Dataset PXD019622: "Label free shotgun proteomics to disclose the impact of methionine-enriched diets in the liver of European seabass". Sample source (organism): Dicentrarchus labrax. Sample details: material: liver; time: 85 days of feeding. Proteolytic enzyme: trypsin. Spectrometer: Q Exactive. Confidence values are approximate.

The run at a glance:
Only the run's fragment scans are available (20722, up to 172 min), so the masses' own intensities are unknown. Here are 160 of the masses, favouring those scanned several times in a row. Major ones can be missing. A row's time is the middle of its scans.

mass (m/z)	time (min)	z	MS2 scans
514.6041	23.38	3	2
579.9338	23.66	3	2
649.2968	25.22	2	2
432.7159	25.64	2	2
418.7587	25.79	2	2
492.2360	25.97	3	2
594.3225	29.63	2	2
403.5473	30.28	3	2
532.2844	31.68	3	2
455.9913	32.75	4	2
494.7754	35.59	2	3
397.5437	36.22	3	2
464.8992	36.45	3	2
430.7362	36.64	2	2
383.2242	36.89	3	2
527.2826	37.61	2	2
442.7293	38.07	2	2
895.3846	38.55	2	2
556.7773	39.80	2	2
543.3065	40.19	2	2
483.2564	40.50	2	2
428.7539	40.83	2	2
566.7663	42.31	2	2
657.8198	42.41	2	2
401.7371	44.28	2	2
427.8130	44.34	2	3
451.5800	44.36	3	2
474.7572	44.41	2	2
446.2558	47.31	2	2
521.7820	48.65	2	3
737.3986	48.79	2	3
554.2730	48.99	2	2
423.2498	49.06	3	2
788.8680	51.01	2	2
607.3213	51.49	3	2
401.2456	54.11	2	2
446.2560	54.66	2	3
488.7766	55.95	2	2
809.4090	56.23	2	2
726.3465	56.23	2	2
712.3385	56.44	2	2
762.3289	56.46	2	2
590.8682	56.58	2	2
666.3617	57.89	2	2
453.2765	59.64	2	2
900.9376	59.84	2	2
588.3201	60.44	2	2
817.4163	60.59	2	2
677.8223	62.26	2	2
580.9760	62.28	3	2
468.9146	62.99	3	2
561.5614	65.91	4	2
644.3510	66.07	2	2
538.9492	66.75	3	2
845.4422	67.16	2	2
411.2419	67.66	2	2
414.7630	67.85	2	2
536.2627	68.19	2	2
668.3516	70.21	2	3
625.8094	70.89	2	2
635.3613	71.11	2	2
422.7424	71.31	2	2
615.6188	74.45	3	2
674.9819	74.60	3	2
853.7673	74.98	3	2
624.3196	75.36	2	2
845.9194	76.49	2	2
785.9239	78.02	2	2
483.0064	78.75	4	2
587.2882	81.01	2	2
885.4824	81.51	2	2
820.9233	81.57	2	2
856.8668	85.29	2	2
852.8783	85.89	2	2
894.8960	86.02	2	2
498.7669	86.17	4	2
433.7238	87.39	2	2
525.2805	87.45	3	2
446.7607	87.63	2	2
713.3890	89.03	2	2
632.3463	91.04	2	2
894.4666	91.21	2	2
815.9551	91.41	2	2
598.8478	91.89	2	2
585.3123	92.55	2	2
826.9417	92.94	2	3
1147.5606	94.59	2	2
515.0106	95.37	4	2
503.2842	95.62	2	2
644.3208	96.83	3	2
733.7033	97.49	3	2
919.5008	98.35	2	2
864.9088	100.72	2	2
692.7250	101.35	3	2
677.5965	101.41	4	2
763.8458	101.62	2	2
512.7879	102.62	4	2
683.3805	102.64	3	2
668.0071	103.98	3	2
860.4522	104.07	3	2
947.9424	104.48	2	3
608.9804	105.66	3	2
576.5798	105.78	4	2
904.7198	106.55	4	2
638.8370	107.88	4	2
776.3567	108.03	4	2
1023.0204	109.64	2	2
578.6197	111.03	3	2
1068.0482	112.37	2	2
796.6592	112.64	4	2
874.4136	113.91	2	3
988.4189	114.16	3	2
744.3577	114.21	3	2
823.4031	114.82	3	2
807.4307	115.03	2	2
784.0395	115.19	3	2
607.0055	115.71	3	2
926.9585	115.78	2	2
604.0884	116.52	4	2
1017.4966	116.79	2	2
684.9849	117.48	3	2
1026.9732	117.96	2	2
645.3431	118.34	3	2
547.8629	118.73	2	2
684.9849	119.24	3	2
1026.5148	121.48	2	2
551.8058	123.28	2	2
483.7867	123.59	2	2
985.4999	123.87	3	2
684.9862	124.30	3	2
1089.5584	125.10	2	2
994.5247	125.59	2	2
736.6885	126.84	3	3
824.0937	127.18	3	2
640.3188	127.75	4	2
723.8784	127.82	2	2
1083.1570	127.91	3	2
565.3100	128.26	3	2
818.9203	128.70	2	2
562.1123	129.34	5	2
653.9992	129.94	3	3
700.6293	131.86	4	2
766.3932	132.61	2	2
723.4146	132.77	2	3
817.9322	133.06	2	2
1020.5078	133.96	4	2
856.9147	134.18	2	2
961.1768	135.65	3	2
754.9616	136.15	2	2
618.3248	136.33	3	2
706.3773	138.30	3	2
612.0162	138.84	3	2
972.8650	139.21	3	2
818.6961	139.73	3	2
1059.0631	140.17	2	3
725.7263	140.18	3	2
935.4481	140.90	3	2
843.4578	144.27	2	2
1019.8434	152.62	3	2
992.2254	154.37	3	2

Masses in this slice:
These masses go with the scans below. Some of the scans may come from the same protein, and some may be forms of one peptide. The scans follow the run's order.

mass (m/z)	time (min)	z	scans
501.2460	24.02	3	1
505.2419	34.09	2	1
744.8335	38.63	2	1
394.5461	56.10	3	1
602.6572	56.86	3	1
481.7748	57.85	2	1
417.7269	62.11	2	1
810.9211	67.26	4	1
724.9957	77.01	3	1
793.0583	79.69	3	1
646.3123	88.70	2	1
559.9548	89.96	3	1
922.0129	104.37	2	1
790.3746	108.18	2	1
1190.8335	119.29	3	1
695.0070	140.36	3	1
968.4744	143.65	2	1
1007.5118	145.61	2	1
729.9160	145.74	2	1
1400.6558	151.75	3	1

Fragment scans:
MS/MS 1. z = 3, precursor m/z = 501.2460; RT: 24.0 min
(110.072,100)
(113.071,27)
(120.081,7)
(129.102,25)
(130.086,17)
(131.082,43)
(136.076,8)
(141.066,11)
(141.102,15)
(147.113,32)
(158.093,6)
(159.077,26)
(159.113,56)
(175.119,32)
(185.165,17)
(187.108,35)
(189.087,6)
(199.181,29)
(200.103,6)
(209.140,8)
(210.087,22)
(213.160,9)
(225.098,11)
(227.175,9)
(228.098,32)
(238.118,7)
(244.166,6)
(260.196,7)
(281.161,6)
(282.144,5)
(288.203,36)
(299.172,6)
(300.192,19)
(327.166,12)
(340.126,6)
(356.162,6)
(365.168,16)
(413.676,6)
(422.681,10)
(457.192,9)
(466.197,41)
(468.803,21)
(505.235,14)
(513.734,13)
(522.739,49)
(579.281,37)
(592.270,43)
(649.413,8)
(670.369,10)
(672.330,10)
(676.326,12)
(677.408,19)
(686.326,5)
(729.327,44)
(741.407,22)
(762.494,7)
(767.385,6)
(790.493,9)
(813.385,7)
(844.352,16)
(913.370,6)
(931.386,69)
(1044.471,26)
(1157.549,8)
Possible peptides:
- GTSVILSDHSNSER [near certain]
Source protein: NIF3-like protein 1 (nif3l1, A0A8C4DXX1)
Interpreted peaks:
  110.07 immonium H
  131.08 a2
  141.07 b2-H2O
  158.09 y1-NH3
  159.08 b2
  159.11 int. SV-CO
  175.12 y1
  185.17 int. VI-CO
  187.11 int. SV
  189.09 int. TS
  199.18 int. IL-CO
  213.16 int. VI
  225.10 int. HS
  227.18 int. IL
  228.10 b3-H2O
  300.19 int. SVI
  327.17 b4-H2O
  340.13 int. SDH
  356.16 y6-H2O++
  365.17 y6++
  413.68 y7-H2O++
  422.68 y7++
  457.19 y8-H2O++
  466.20 y8++
  505.24 y4
  513.73 y9-H2O++
  522.74 y9++
  579.28 y10++
  592.27 y5
  672.33 y12++
  729.33 y6
  844.35 y7
  913.37 y8-H2O
  931.39 y8
  1044.47 y9
  1157.55 y10

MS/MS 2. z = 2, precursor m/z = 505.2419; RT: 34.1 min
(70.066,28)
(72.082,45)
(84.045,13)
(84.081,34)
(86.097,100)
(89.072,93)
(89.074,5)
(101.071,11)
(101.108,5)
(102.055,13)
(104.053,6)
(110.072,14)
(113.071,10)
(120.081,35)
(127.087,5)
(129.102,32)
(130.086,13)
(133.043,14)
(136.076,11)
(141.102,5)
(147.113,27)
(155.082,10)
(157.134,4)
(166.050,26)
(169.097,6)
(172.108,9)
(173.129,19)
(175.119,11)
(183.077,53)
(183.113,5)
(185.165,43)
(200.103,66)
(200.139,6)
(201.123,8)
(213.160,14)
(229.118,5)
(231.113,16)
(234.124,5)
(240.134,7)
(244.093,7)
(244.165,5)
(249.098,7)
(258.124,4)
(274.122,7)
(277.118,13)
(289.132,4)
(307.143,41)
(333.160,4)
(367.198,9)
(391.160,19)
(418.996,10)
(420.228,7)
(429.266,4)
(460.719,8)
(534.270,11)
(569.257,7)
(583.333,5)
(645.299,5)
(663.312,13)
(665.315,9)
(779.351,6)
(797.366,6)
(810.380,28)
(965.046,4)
Possible peptides:
- AQFENLC(+57.02)K [near certain]
Source protein: a variant or close relative of Heat shock protein 90, alpha (cytosolic), class B member 1 (A0A8C4IHT6)
Interpreted peaks:
  84.05 immonium E-H2O
  84.08 immonium K-NH3
  86.10 immonium L/I
  101.07 immonium Q
  101.11 immonium K
  102.06 immonium E
  120.08 immonium F
  129.10 y1-H2O
  130.09 y1-NH3
  133.04 immonium C(cam)
  147.11 y1
  172.11 a2
  183.08 b2-NH3
  200.10 b2
  289.13 y2-H2O
  307.14 y2
  391.16 int. FEN
  420.23 y3
  460.72 y7-H2O++
  534.27 y4
  645.30 y5-H2O
  663.31 y5
  810.38 y6

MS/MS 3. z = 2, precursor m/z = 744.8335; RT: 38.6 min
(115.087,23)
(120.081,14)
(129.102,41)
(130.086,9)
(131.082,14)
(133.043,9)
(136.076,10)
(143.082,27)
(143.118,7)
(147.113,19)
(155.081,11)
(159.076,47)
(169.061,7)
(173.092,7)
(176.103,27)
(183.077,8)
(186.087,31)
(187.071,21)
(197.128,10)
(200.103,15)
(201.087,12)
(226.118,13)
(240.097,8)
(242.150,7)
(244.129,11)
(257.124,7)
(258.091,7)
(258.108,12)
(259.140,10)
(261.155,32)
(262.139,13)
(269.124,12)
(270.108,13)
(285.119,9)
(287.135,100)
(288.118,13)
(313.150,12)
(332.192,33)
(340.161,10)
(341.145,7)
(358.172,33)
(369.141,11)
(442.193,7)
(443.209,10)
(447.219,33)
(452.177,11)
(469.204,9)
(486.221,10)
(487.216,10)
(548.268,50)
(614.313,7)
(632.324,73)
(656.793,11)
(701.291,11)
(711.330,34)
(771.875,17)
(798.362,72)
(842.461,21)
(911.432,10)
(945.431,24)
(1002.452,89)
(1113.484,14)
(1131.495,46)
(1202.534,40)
Possible peptides:
- TGQAEGFSYTDANK [near certain]
Source protein: a variant or close relative of Cytochrome c domain-containing protein (LOC127352478, A0A8P4GSW3)
Interpreted peaks:
  120.08 immonium F
  129.10 y1-H2O
  130.09 y1-NH3
  131.08 a2
  136.08 immonium Y
  147.11 y1
  159.08 b2
  169.06 int. EG-H2O
  173.09 int. AE-CO
  183.08 int. AE-H2O
  186.09 int. GQ
  187.07 int. EG
  200.10 int. QA
  201.09 int. AE
  240.10 int. AEG-H2O
  244.13 y2-NH3
  257.12 int. GQA
  258.11 int. AEG
  259.14 a3
  261.16 y2
  269.12 b3-H2O
  270.11 b3-NH3
  287.14 b3
  288.12 int. TDA
  332.19 y3
  340.16 b4-H2O
  341.15 b4-NH3
  358.17 b4
  447.22 y4
  469.20 b5-H2O
  487.22 b5
  548.27 y5
  656.79 y12-H2O++
  711.33 y6
  798.36 y7
  945.43 y8
  1002.45 y9
  1113.48 y10-H2O
  1131.50 y10
  1202.53 y11

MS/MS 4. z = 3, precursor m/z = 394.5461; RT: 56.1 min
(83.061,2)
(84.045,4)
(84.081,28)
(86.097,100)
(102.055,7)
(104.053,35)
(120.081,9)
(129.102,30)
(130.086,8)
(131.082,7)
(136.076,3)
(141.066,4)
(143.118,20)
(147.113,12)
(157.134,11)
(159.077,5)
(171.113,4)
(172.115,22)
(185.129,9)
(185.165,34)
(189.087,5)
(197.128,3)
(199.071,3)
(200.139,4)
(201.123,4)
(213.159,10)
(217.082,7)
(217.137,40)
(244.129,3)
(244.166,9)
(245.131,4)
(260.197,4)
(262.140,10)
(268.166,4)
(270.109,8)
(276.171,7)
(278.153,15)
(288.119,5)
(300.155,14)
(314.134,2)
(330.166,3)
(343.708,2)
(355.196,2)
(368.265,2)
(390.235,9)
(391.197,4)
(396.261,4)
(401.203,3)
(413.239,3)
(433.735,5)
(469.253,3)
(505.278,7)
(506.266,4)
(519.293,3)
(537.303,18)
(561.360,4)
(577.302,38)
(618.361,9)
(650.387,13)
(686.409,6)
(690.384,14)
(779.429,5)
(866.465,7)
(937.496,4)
Possible peptides:
- MIASEIFKDK [near certain]
Source protein: Myosin Ic, paralog b (LOC127361914, A0A8C4EQU7)
Interpreted peaks:
  84.05 immonium E-H2O
  84.08 immonium K-NH3
  86.10 immonium L/I
  102.06 immonium E
  104.05 immonium M
  120.08 immonium F
  129.10 y1-H2O
  130.09 y1-NH3
  131.08 int. AS-CO
  141.07 int. AS-H2O
  147.11 y1
  157.13 int. IA-CO
  159.08 int. AS
  185.13 int. IA
  189.09 int. SE-CO
  199.07 int. SE-H2O
  217.08 int. SE
  217.14 a2
  244.13 y2-H2O
  245.13 b2
  262.14 y2
  270.11 int. ASE-H2O
  276.17 int. FK
  288.12 int. ASE
  330.17 int. SEI
  390.24 y3
  391.20 int. FKD
  401.20 int. IASE
  433.74 y7++
  469.25 y8++
  519.29 y4-H2O
  537.30 y4
  650.39 y5
  779.43 y6
  866.47 y7
  937.50 y8

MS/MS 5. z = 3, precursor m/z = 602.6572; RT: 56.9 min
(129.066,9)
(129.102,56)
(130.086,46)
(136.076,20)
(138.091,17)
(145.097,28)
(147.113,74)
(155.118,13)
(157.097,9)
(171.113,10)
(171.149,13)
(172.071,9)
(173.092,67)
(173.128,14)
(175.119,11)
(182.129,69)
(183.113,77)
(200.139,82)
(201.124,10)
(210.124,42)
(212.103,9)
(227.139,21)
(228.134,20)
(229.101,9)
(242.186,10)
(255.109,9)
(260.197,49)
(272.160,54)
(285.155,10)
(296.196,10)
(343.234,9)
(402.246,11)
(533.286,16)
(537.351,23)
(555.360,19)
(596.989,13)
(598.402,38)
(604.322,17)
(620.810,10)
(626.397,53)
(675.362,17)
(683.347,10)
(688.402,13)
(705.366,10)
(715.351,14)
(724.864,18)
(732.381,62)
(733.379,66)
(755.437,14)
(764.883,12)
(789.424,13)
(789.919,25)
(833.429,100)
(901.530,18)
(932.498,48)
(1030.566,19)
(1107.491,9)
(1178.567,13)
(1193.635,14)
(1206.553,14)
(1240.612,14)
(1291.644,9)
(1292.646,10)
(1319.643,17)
Possible peptides:
- QVIGNTYEGRPMTVLK [near certain]
Source protein: Carboxypeptidase B1 (tissue) (A0A8C4EG06)
Interpreted peaks:
  129.10 y1-H2O
  130.09 y1-NH3
  136.08 immonium Y
  147.11 y1
  200.14 a2
  210.12 b2-H2O
  228.13 b2
  242.19 y2-H2O
  260.20 y2
  285.16 int. IGN
  688.40 y6
  715.35 b13-H2O++
  724.86 y13-NH3++
  733.38 y13++
  764.88 b14-H2O++
  789.92 y14++
  901.53 y8
  1030.57 y9
  1193.64 y10

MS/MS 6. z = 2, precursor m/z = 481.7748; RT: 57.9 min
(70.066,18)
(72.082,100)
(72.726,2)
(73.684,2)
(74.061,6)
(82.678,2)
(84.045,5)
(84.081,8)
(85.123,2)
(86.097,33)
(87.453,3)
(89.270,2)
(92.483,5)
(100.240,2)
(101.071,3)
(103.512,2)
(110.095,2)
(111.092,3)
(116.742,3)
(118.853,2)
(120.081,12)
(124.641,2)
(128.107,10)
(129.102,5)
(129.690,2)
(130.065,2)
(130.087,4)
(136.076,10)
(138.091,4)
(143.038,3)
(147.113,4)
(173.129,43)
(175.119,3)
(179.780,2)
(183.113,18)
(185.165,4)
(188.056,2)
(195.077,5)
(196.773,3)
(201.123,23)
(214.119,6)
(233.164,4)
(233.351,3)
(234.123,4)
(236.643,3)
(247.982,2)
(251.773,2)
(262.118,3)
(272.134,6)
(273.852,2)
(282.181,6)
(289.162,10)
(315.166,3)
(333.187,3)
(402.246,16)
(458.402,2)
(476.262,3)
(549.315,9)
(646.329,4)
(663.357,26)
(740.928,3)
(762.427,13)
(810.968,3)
Possible peptides:
- VTVNFINR [near certain]
Source protein: 2Fe-2S ferredoxin-type domain-containing protein (LOC127378489, A0A8P4KD00)
Interpreted peaks:
  72.08 immonium V
  74.06 immonium T
  86.10 immonium L/I
  120.08 immonium F
  173.13 a2
  175.12 y1
  183.11 b2-H2O
  201.12 b2
  214.12 int. VN
  234.12 int. NF-CO
  262.12 int. NF
  272.13 y2-NH3
  282.18 b3-H2O
  289.16 y2
  315.17 int. TVN
  402.25 y3
  549.32 y4
  646.33 y5-NH3
  663.36 y5
  762.43 y6

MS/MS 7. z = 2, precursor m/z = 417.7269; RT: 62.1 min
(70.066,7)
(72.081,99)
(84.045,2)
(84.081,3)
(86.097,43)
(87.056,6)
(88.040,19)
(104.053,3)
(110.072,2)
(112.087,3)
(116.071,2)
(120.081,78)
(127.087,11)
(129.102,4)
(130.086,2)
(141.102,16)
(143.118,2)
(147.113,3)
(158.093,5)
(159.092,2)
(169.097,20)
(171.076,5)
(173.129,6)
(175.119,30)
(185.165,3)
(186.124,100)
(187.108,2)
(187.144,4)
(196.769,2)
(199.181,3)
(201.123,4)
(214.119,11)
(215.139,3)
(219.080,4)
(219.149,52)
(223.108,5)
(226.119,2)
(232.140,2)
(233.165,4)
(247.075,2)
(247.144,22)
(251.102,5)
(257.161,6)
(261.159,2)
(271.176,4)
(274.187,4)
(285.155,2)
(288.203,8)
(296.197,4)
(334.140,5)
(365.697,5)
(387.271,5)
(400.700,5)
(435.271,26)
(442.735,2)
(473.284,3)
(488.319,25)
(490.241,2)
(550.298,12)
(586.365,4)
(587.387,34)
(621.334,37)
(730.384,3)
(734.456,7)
Possible peptides:
- NVADFIR [very likely]
Source protein: Carboxypeptidase B1 (tissue) (A0A8C4EG06)
Interpreted peaks:
  72.08 immonium V
  86.10 immonium L/I
  87.06 a1
  88.04 immonium D
  112.09 immonium R-NH3
  120.08 immonium F
  158.09 y1-NH3
  175.12 y1
  186.12 a2
  214.12 b2
  233.17 int. FI-CO
  257.16 a3
  261.16 int. FI
  271.18 y2-NH3
  285.16 b3
  288.20 y2
  334.14 int. ADF
  435.27 y3
  550.30 y4
  621.33 y5

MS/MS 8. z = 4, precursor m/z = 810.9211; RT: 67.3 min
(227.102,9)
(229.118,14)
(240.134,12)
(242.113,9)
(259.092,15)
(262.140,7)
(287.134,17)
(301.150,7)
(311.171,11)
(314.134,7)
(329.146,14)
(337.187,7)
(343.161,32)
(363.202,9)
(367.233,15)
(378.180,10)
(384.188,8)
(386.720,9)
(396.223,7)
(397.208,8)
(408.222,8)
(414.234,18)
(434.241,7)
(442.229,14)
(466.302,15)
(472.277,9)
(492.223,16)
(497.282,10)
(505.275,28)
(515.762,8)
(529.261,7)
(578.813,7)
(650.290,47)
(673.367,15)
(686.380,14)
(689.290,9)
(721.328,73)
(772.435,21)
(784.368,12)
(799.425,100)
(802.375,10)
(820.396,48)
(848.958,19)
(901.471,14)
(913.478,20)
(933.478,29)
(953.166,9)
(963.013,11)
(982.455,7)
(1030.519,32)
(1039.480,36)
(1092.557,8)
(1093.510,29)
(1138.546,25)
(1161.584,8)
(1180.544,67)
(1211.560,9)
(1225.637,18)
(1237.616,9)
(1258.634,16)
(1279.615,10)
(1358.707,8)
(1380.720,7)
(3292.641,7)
Possible peptides:
- SGAAPPPAAAPAVEEVEVPESKPSGVYRPPGAR [very likely]
Source protein: CDV3 homolog (CDV3, E6ZJ81)
Interpreted peaks:
  240.13 int. AAP
  242.11 int. PSG
  287.13 b4
  311.17 int. PAAA
  314.13 int. PES
  337.19 int. AAPP
  363.20 int. APPP
  384.19 b5
  397.21 int. PAVE
  408.22 int. PPAAA
  434.24 int. PPPAA
  442.23 int. PESK
  497.28 y5
  505.28 int. PPPAAA
  578.81 y11++
  686.38 y13++
  799.43 y15++
  848.96 y16++
  913.48 y17++
  953.17 y28+++
  963.01 y18++
  1225.64 y23++
  1380.72 y27++

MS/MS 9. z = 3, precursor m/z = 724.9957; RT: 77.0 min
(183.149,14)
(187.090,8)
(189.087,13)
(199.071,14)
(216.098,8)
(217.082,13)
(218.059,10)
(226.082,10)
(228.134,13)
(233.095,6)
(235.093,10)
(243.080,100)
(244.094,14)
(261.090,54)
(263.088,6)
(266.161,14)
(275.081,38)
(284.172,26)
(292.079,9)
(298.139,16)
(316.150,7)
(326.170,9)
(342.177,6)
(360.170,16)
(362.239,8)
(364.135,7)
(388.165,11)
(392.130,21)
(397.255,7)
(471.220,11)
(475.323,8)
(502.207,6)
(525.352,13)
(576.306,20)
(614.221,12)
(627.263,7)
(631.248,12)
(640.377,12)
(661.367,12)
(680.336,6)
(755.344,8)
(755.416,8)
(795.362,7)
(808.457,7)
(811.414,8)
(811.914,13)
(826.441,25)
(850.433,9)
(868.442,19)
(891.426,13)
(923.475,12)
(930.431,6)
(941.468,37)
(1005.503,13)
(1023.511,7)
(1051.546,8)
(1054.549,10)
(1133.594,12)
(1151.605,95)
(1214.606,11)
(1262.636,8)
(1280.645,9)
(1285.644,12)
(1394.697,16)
Possible peptides:
- (+42.01)-SMMC(+57.02)GGLNEPIDADDKIHK [near certain]
Source protein: Cystatin-B (CYTB, E6ZIU0)
Interpreted peaks:
  216.10 int. NE-CO
  218.06 int. C(+57.02)G
  226.08 int. NE-H2O
  228.13 int. LN
  233.10 a2
  235.09 int. MM-CO
  243.08 b2-H2O
  244.09 int. NE
  261.09 b2
  263.09 int. MM
  266.16 y2-H2O
  275.08 int. C(+57.02)GG
  284.17 y2
  292.08 int. MC(+57.02)
  326.17 int. PID
  342.18 int. GGLN
  364.14 a3
  388.17 int. C(+57.02)GGL
  392.13 b3
  397.26 y3
  525.35 y4
  576.31 y10++
  627.26 int. PIDADD
  640.38 y5
  811.41 y15++
  811.91 y15++ M+1
  826.44 y7
  891.43 y16++
  941.47 y8
  1054.55 y9
  1133.59 y10-H2O
  1151.61 y10
  1262.64 y11-H2O
  1280.65 y11
  1394.70 y12

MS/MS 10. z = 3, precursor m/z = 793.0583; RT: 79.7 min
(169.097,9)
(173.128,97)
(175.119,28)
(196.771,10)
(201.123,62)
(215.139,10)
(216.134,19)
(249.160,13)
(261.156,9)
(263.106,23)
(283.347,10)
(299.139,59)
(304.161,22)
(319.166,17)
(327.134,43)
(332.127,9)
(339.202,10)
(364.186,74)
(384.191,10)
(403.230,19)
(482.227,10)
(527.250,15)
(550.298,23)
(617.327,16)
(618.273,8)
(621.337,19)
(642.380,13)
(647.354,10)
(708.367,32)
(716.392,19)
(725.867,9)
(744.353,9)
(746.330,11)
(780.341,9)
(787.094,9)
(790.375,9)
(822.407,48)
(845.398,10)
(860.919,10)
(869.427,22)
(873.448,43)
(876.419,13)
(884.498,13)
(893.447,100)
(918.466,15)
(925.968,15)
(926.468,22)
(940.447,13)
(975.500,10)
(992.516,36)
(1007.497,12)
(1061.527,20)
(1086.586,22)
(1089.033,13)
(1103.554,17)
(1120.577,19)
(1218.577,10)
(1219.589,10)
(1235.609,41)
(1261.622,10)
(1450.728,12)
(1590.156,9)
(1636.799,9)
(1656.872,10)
Possible peptides:
- SIYYITGESKDQVANSAFVER [near certain]
Source protein: Heat shock protein 90, alpha (cytosolic), class B member 1 (A0A8C4IHT6)
Interpreted peaks:
  173.13 a2
  175.12 y1
  201.12 b2
  215.14 int. IT
  216.13 int. SK
  299.14 int. YY-CO
  304.16 y2
  327.13 int. YY
  364.19 b3
  403.23 y3
  527.25 b4
  550.30 y4
  621.34 y5
  708.37 y6
  725.87 y13++
  822.41 y7
  869.43 y16++
  876.42 y8-NH3
  893.45 y8
  925.97 y17++
  926.47 y17++ M+1
  992.52 y9
  1007.50 y18++
  1089.03 y19++
  1103.55 y10-NH3
  1120.58 y10
  1218.58 y11-NH3
  1219.59 y11-NH3 M+1
  1235.61 y11
  1450.73 y13
  1636.80 y15

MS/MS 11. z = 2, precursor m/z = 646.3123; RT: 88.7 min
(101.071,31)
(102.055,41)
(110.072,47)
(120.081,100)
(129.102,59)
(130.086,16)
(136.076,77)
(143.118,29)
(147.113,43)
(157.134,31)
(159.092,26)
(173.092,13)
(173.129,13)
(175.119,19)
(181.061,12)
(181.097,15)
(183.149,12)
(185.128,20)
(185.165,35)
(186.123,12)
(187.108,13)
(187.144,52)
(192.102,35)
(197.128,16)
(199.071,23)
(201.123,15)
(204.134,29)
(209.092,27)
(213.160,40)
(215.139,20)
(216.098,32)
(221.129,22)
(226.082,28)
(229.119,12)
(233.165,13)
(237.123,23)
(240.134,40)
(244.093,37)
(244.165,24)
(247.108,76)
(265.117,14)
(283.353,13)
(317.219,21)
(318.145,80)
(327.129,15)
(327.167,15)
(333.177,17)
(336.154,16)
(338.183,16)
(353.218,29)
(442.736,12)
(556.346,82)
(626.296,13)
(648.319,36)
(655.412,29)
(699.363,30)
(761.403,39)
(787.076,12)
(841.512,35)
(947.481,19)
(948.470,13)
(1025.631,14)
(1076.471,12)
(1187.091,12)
Possible peptides:
- NETWLSEVEGK [near certain]
Source protein: Transducer of Cdc42-dependent actin assembly protein 1 (A0A8P4KSH7)
Interpreted peaks:
  102.06 immonium E
  129.10 y1-H2O
  130.09 y1-NH3
  147.11 y1
  159.09 immonium W
  186.12 y2-H2O
  187.11 y2-NH3
  204.13 y2
  216.10 a2
  226.08 b2-H2O
  244.09 b2
  327.13 b3-H2O
  333.18 y3
  626.30 b5-H2O
  648.32 y6
  761.40 y7
  947.48 y8

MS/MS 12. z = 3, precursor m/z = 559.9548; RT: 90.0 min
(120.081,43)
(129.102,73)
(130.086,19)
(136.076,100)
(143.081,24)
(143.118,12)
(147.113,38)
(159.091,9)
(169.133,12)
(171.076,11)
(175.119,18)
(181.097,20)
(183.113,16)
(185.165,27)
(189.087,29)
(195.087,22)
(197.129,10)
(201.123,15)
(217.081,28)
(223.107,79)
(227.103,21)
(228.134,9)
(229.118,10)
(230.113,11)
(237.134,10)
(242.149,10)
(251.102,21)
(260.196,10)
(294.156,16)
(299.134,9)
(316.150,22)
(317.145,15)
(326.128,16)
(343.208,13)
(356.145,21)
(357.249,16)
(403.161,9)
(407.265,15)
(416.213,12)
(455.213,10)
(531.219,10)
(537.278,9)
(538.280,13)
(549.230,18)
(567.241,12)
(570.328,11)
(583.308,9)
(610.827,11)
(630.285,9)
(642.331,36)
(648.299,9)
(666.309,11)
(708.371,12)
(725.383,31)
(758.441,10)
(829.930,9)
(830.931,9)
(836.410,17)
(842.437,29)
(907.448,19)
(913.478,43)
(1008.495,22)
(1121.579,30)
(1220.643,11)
Possible peptides:
- SYSTQVVAGTNYFIK [near certain]
Source protein: Cystatin-B (CYTB, E6ZIU0)
Interpreted peaks:
  120.08 immonium F
  129.10 y1-H2O
  130.09 y1-NH3
  136.08 immonium Y
  147.11 y1
  223.11 a2
  228.13 int. VAG
  230.11 int. AGT
  251.10 b2
  260.20 y2
  299.13 int. STQ-H2O
  317.15 int. STQ
  407.27 y3
  416.21 int. STQV
  549.23 b5-H2O
  567.24 b5
  570.33 y4
  648.30 b6-H2O
  666.31 b6
  836.41 b8
  842.44 y7
  913.48 y8

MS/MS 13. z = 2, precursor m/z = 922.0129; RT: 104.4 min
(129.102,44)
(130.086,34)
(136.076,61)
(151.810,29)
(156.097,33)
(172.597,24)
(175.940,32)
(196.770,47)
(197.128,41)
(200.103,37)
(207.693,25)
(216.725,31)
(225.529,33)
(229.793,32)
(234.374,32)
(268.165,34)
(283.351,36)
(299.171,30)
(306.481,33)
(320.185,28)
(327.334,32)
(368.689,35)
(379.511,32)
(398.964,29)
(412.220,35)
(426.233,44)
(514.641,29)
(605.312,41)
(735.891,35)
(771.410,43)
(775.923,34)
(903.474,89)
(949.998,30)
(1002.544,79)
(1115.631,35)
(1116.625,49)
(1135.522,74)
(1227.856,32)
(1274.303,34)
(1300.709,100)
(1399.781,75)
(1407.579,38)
Possible peptides:
- LTASAVGQIVGLQSEEIK [very likely]
Source protein: Coiled-coil domain-containing protein 93 (ccdc93, A0A8C4IGA0)
Interpreted peaks:
  129.10 y1-H2O
  130.09 y1-NH3
  197.13 b2-H2O
  268.17 b3-H2O
  299.17 int. GQI
  426.23 b5-H2O
  605.31 y5
  903.47 y8
  1002.54 y9
  1115.63 y10
  1116.63 y10 M+1
  1300.71 y12
  1399.78 y13

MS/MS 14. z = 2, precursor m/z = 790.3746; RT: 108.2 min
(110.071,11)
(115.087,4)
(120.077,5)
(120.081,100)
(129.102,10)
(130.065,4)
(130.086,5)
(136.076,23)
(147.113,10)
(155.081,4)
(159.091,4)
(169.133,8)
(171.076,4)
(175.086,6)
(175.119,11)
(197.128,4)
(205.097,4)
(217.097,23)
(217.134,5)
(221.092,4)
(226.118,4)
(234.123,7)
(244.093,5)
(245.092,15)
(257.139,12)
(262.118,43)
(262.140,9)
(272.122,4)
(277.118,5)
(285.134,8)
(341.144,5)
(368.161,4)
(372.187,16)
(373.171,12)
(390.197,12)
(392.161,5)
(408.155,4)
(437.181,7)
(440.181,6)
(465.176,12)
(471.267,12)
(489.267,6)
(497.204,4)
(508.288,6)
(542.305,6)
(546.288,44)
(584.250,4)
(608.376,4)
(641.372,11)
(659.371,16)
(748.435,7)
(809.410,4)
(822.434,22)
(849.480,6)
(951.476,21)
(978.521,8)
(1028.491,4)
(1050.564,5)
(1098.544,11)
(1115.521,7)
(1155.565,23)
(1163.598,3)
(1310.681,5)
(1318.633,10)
Possible peptides: no reliable match

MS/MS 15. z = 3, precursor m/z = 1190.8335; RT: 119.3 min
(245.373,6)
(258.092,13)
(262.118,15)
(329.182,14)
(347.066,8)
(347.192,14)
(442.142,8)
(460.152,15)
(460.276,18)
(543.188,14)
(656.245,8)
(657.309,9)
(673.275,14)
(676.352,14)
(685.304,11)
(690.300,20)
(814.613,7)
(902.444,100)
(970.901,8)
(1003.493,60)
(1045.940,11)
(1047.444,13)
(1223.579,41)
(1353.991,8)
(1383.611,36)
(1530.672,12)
Possible peptides:
- NFNAGWC(+57.02)TIGASSNPC(+57.02)SDTFC(+57.02)GYTPESEIEAK [very likely]
Source protein: Carboxypeptidase B1 (tissue) (A0A8C4EG06)
Interpreted peaks:
  258.09 int. PC(+57.02)
  262.12 b2
  329.18 y3-H2O
  347.19 y3
  460.15 int. PC(+57.02)SD
  460.28 y4
  673.28 b6-NH3
  676.35 y6
  685.30 int. PESEIE
  690.30 b6
  902.44 y8
  1003.49 y9
  1045.94 y18++
  1047.44 b9-NH3
  1223.58 y11
  1383.61 y12
  1530.67 y13

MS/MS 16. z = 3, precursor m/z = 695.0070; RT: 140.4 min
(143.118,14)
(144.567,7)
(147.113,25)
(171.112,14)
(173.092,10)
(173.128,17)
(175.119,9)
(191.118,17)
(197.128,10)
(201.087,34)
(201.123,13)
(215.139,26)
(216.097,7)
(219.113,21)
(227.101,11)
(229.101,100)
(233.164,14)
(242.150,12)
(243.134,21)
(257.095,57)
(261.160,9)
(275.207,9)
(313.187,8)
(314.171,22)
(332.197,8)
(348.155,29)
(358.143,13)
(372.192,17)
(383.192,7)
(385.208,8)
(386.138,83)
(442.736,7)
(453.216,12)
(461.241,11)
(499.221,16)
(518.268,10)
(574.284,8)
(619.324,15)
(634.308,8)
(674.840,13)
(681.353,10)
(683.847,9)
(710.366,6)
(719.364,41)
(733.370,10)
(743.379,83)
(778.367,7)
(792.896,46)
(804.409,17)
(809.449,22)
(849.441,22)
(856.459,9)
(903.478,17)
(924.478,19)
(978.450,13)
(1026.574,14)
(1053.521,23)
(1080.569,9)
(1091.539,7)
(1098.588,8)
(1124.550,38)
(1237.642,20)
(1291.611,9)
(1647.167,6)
Possible peptides:
- C(+39.99)LELFAELAEDKENYKK [likely]
Source protein: Heat shock protein 90, alpha (cytosolic), class B member 1 (A0A8C4IHT6), if the peptide is right
Interpreted peaks:
  147.11 y1
  173.09 int. AE-CO
  191.12 int. FA-CO
  201.09 int. AE
  215.14 int. LE-CO
  219.11 int. FA
  229.10 a2
  233.16 int. LF-CO
  243.13 int. LE
  257.10 b2
  261.16 int. LF
  275.21 y2
  314.17 int. AEL
  332.20 int. LFA
  348.16 int. FAE
  358.14 a3
  385.21 int. AELA
  386.14 b3
  461.24 int. ELFA
  499.22 b4
  619.32 y10++
  674.84 y11-H2O++
  681.35 y5
  683.85 y11++
  710.37 y12-H2O++
  719.36 y12++
  792.90 y13++
  809.45 y6
  849.44 y14++
  924.48 y7
  1053.52 y8
  1124.55 y9
  1237.64 y10

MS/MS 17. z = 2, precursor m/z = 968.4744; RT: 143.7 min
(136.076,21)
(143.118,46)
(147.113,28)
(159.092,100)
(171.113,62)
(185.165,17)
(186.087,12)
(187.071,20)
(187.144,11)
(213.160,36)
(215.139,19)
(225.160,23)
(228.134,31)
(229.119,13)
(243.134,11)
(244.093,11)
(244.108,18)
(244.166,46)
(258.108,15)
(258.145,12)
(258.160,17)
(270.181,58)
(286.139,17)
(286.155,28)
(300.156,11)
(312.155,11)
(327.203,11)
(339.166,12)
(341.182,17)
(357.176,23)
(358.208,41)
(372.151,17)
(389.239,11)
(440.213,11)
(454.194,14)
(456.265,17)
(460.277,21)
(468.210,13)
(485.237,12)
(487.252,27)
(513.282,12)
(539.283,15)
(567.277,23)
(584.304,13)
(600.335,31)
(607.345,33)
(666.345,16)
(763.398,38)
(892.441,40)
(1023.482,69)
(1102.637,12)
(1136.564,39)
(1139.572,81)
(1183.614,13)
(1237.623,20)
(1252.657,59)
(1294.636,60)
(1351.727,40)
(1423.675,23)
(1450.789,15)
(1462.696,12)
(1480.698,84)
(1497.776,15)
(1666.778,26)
Possible peptides:
- GIVWGEGTLMEYLENPK [very likely]
Source protein: Cytochrome c domain-containing protein (LOC127352478, A0A8P4GSW3)
Interpreted peaks:
  136.08 immonium Y
  143.12 a2
  147.11 y1
  159.09 immonium W
  171.11 b2
  185.17 int. IV-CO
  187.07 int. GE
  187.14 int. TL-CO
  213.16 int. IV
  215.14 int. TL
  243.13 int. LE
  244.09 int. EN
  244.11 int. WG
  244.17 y2
  258.16 int. VW-CO
  270.18 b3
  286.16 int. VW
  339.17 int. LEN-H2O
  341.18 y3-NH3
  357.18 int. LEN
  358.21 y3
  456.27 b4
  487.25 y4
  513.28 b5
  600.34 y5
  763.40 y6
  892.44 y7
  1023.48 y8
  1136.56 y9
  1237.62 y10
  1294.64 y11
  1423.68 y12
  1462.70 y13-H2O
  1480.70 y13
  1666.78 y14

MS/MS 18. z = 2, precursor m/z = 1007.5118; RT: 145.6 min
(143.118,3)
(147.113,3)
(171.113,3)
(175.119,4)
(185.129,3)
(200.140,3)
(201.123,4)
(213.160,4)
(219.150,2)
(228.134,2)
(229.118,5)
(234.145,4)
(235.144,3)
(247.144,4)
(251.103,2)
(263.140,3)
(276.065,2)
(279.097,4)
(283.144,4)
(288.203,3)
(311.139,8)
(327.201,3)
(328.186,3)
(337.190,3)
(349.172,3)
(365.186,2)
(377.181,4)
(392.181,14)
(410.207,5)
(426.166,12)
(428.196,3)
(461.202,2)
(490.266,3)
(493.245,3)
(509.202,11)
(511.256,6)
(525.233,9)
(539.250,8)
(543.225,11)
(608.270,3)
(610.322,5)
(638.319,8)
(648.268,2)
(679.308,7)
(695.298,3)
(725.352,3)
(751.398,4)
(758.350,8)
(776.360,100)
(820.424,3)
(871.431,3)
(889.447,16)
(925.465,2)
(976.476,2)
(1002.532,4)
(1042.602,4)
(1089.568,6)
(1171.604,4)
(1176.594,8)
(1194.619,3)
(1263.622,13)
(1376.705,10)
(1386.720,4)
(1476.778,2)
Possible peptides:
- LDYFVLSSSLLPGLC(+57.02)DSK [near certain]
Source protein: exodeoxyribonuclease III (apex1, A0A8C4E3B2)
Interpreted peaks:
  143.12 int. GL-CO
  147.11 y1
  171.11 int. GL
  201.12 a2
  213.16 int. VL
  219.15 int. FV-CO
  229.12 b2
  234.15 y2
  247.14 int. FV
  251.10 int. DY-CO
  276.07 int. C(+57.02)D
  279.10 int. DY
  283.14 int. YF-CO
  311.14 int. YF
  349.17 y3
  392.18 b3
  410.21 int. YFV
  426.17 int. DYF
  428.20 int. PGLC(+57.02)
  509.20 y4
  511.26 a4
  525.23 int. DYFV
  539.25 b4
  543.23 int. PGLC(+57.02)D
  610.32 a5
  638.32 b5
  679.31 y6
  751.40 b6
  758.35 y7-H2O
  776.36 y7
  820.42 b7-H2O
  871.43 y8-H2O
  889.45 y8
  925.47 b8
  1002.53 y9
  1089.57 y10
  1176.59 y11
  1263.62 y12
  1376.71 y13

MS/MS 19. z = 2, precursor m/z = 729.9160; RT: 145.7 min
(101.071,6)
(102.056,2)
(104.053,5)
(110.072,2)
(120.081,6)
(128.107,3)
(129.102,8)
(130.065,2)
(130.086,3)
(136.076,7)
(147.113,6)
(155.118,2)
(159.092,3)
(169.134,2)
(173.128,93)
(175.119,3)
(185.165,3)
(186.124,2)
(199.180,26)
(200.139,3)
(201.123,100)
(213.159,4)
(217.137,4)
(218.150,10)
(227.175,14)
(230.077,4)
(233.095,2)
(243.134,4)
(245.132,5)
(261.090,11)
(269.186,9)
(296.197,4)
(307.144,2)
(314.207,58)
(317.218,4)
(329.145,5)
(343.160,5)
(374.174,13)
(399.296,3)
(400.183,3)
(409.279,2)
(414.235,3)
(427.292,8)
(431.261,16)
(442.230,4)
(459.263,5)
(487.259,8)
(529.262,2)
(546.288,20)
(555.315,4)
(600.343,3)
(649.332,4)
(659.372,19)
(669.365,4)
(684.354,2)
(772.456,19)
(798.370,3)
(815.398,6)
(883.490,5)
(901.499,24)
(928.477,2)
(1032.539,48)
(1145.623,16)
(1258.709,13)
Possible peptides: none found

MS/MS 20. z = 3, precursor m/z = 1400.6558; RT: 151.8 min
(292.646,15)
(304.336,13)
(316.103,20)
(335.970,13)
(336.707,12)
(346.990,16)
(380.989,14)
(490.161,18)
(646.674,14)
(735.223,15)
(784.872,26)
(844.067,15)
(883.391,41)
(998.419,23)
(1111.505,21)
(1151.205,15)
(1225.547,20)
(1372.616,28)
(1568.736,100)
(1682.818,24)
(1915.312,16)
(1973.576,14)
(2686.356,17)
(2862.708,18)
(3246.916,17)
Possible peptides:
- EALSTYGSDSQMTSLLDQMDVFVLPVFNIDGYDYTHK [toss-up]
Source protein: Carboxypeptidase B1 (tissue) (A0A8C4EG06), if the peptide is right
Interpreted peaks:
  490.16 int. DQMD
  784.87 y13++
  883.39 y7
  998.42 y8
  1111.51 y9
  1225.55 y10
  1372.62 y11
  1568.74 y13

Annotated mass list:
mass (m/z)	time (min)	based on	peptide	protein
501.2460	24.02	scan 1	GTSVILSDHSNSER	nif3l1
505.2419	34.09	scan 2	AQFENLC(+57.02)K	a variant or close relative of Heat shock protein 90, alpha (cytosolic), class B member 1 (A0A8C4IHT6)
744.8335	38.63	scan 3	TGQAEGFSYTDANK	a variant or close relative of Cytochrome c domain-containing protein (A0A8P4GSW3)
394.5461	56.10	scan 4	MIASEIFKDK	Myosin Ic, paralog b (A0A8C4EQU7)
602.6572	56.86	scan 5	QVIGNTYEGRPMTVLK	Carboxypeptidase B1 (tissue) (A0A8C4EG06)
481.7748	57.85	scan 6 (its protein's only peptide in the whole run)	VTVNFINR	2Fe-2S ferredoxin-type domain-containing protein (A0A8P4KD00) (rests on one peptide)
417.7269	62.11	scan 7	NVADFIR	Carboxypeptidase B1 (tissue) (A0A8C4EG06)
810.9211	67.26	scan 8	SGAAPPPAAAPAVEEVEVPESKPSGVYRPPGAR	CDV3
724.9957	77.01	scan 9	(+42.01)-SMMC(+57.02)GGLNEPIDADDKIHK	CYTB
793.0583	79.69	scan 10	SIYYITGESKDQVANSAFVER	Heat shock protein 90, alpha (cytosolic), class B member 1 (A0A8C4IHT6)
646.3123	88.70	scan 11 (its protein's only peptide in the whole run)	NETWLSEVEGK	Transducer of Cdc42-dependent actin assembly protein 1 (A0A8P4KSH7) (rests on one peptide)
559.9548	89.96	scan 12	SYSTQVVAGTNYFIK	CYTB
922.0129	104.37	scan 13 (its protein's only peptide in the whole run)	LTASAVGQIVGLQSEEIK	ccdc93 (rests on one peptide)
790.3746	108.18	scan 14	unlabelled	-
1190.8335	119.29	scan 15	NFNAGWC(+57.02)TIGASSNPC(+57.02)SDTFC(+57.02)GYTPESEIEAK	Carboxypeptidase B1 (tissue) (A0A8C4EG06)
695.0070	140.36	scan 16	C(+39.99)LELFAELAEDKENYKK (uncertain)	Heat shock protein 90, alpha (cytosolic), class B member 1 (A0A8C4IHT6), if the peptide is right
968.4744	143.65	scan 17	GIVWGEGTLMEYLENPK	Cytochrome c domain-containing protein (A0A8P4GSW3)
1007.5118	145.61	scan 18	LDYFVLSSSLLPGLC(+57.02)DSK	apex1
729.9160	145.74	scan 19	unlabelled	-
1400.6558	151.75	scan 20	EALSTYGSDSQMTSLLDQMDVFVLPVFNIDGYDYTHK (uncertain)	Carboxypeptidase B1 (tissue) (A0A8C4EG06), if the peptide is right

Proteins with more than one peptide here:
- Scans 2 and 10: 2 peptides of Heat shock protein 90, alpha (cytosolic), class B member 1 (A0A8C4IHT6) or of its close relatives. Scan 16 may belong here too.
- Scans 3 and 17: 2 peptides of Cytochrome c domain-containing protein (LOC127352478, A0A8P4GSW3) or of its close relatives.
- Scans 5, 7 and 15: 3 peptides of Carboxypeptidase B1 (tissue) (A0A8C4EG06). These scans cover residues 174-189 and 285-323 of its 449 residues. Scan 20 may belong here too.
- Scans 9 and 12: 2 peptides of Cystatin-B (CYTB, E6ZIU0). These scans cover residues 2-20 and 44-58 of its 100 residues.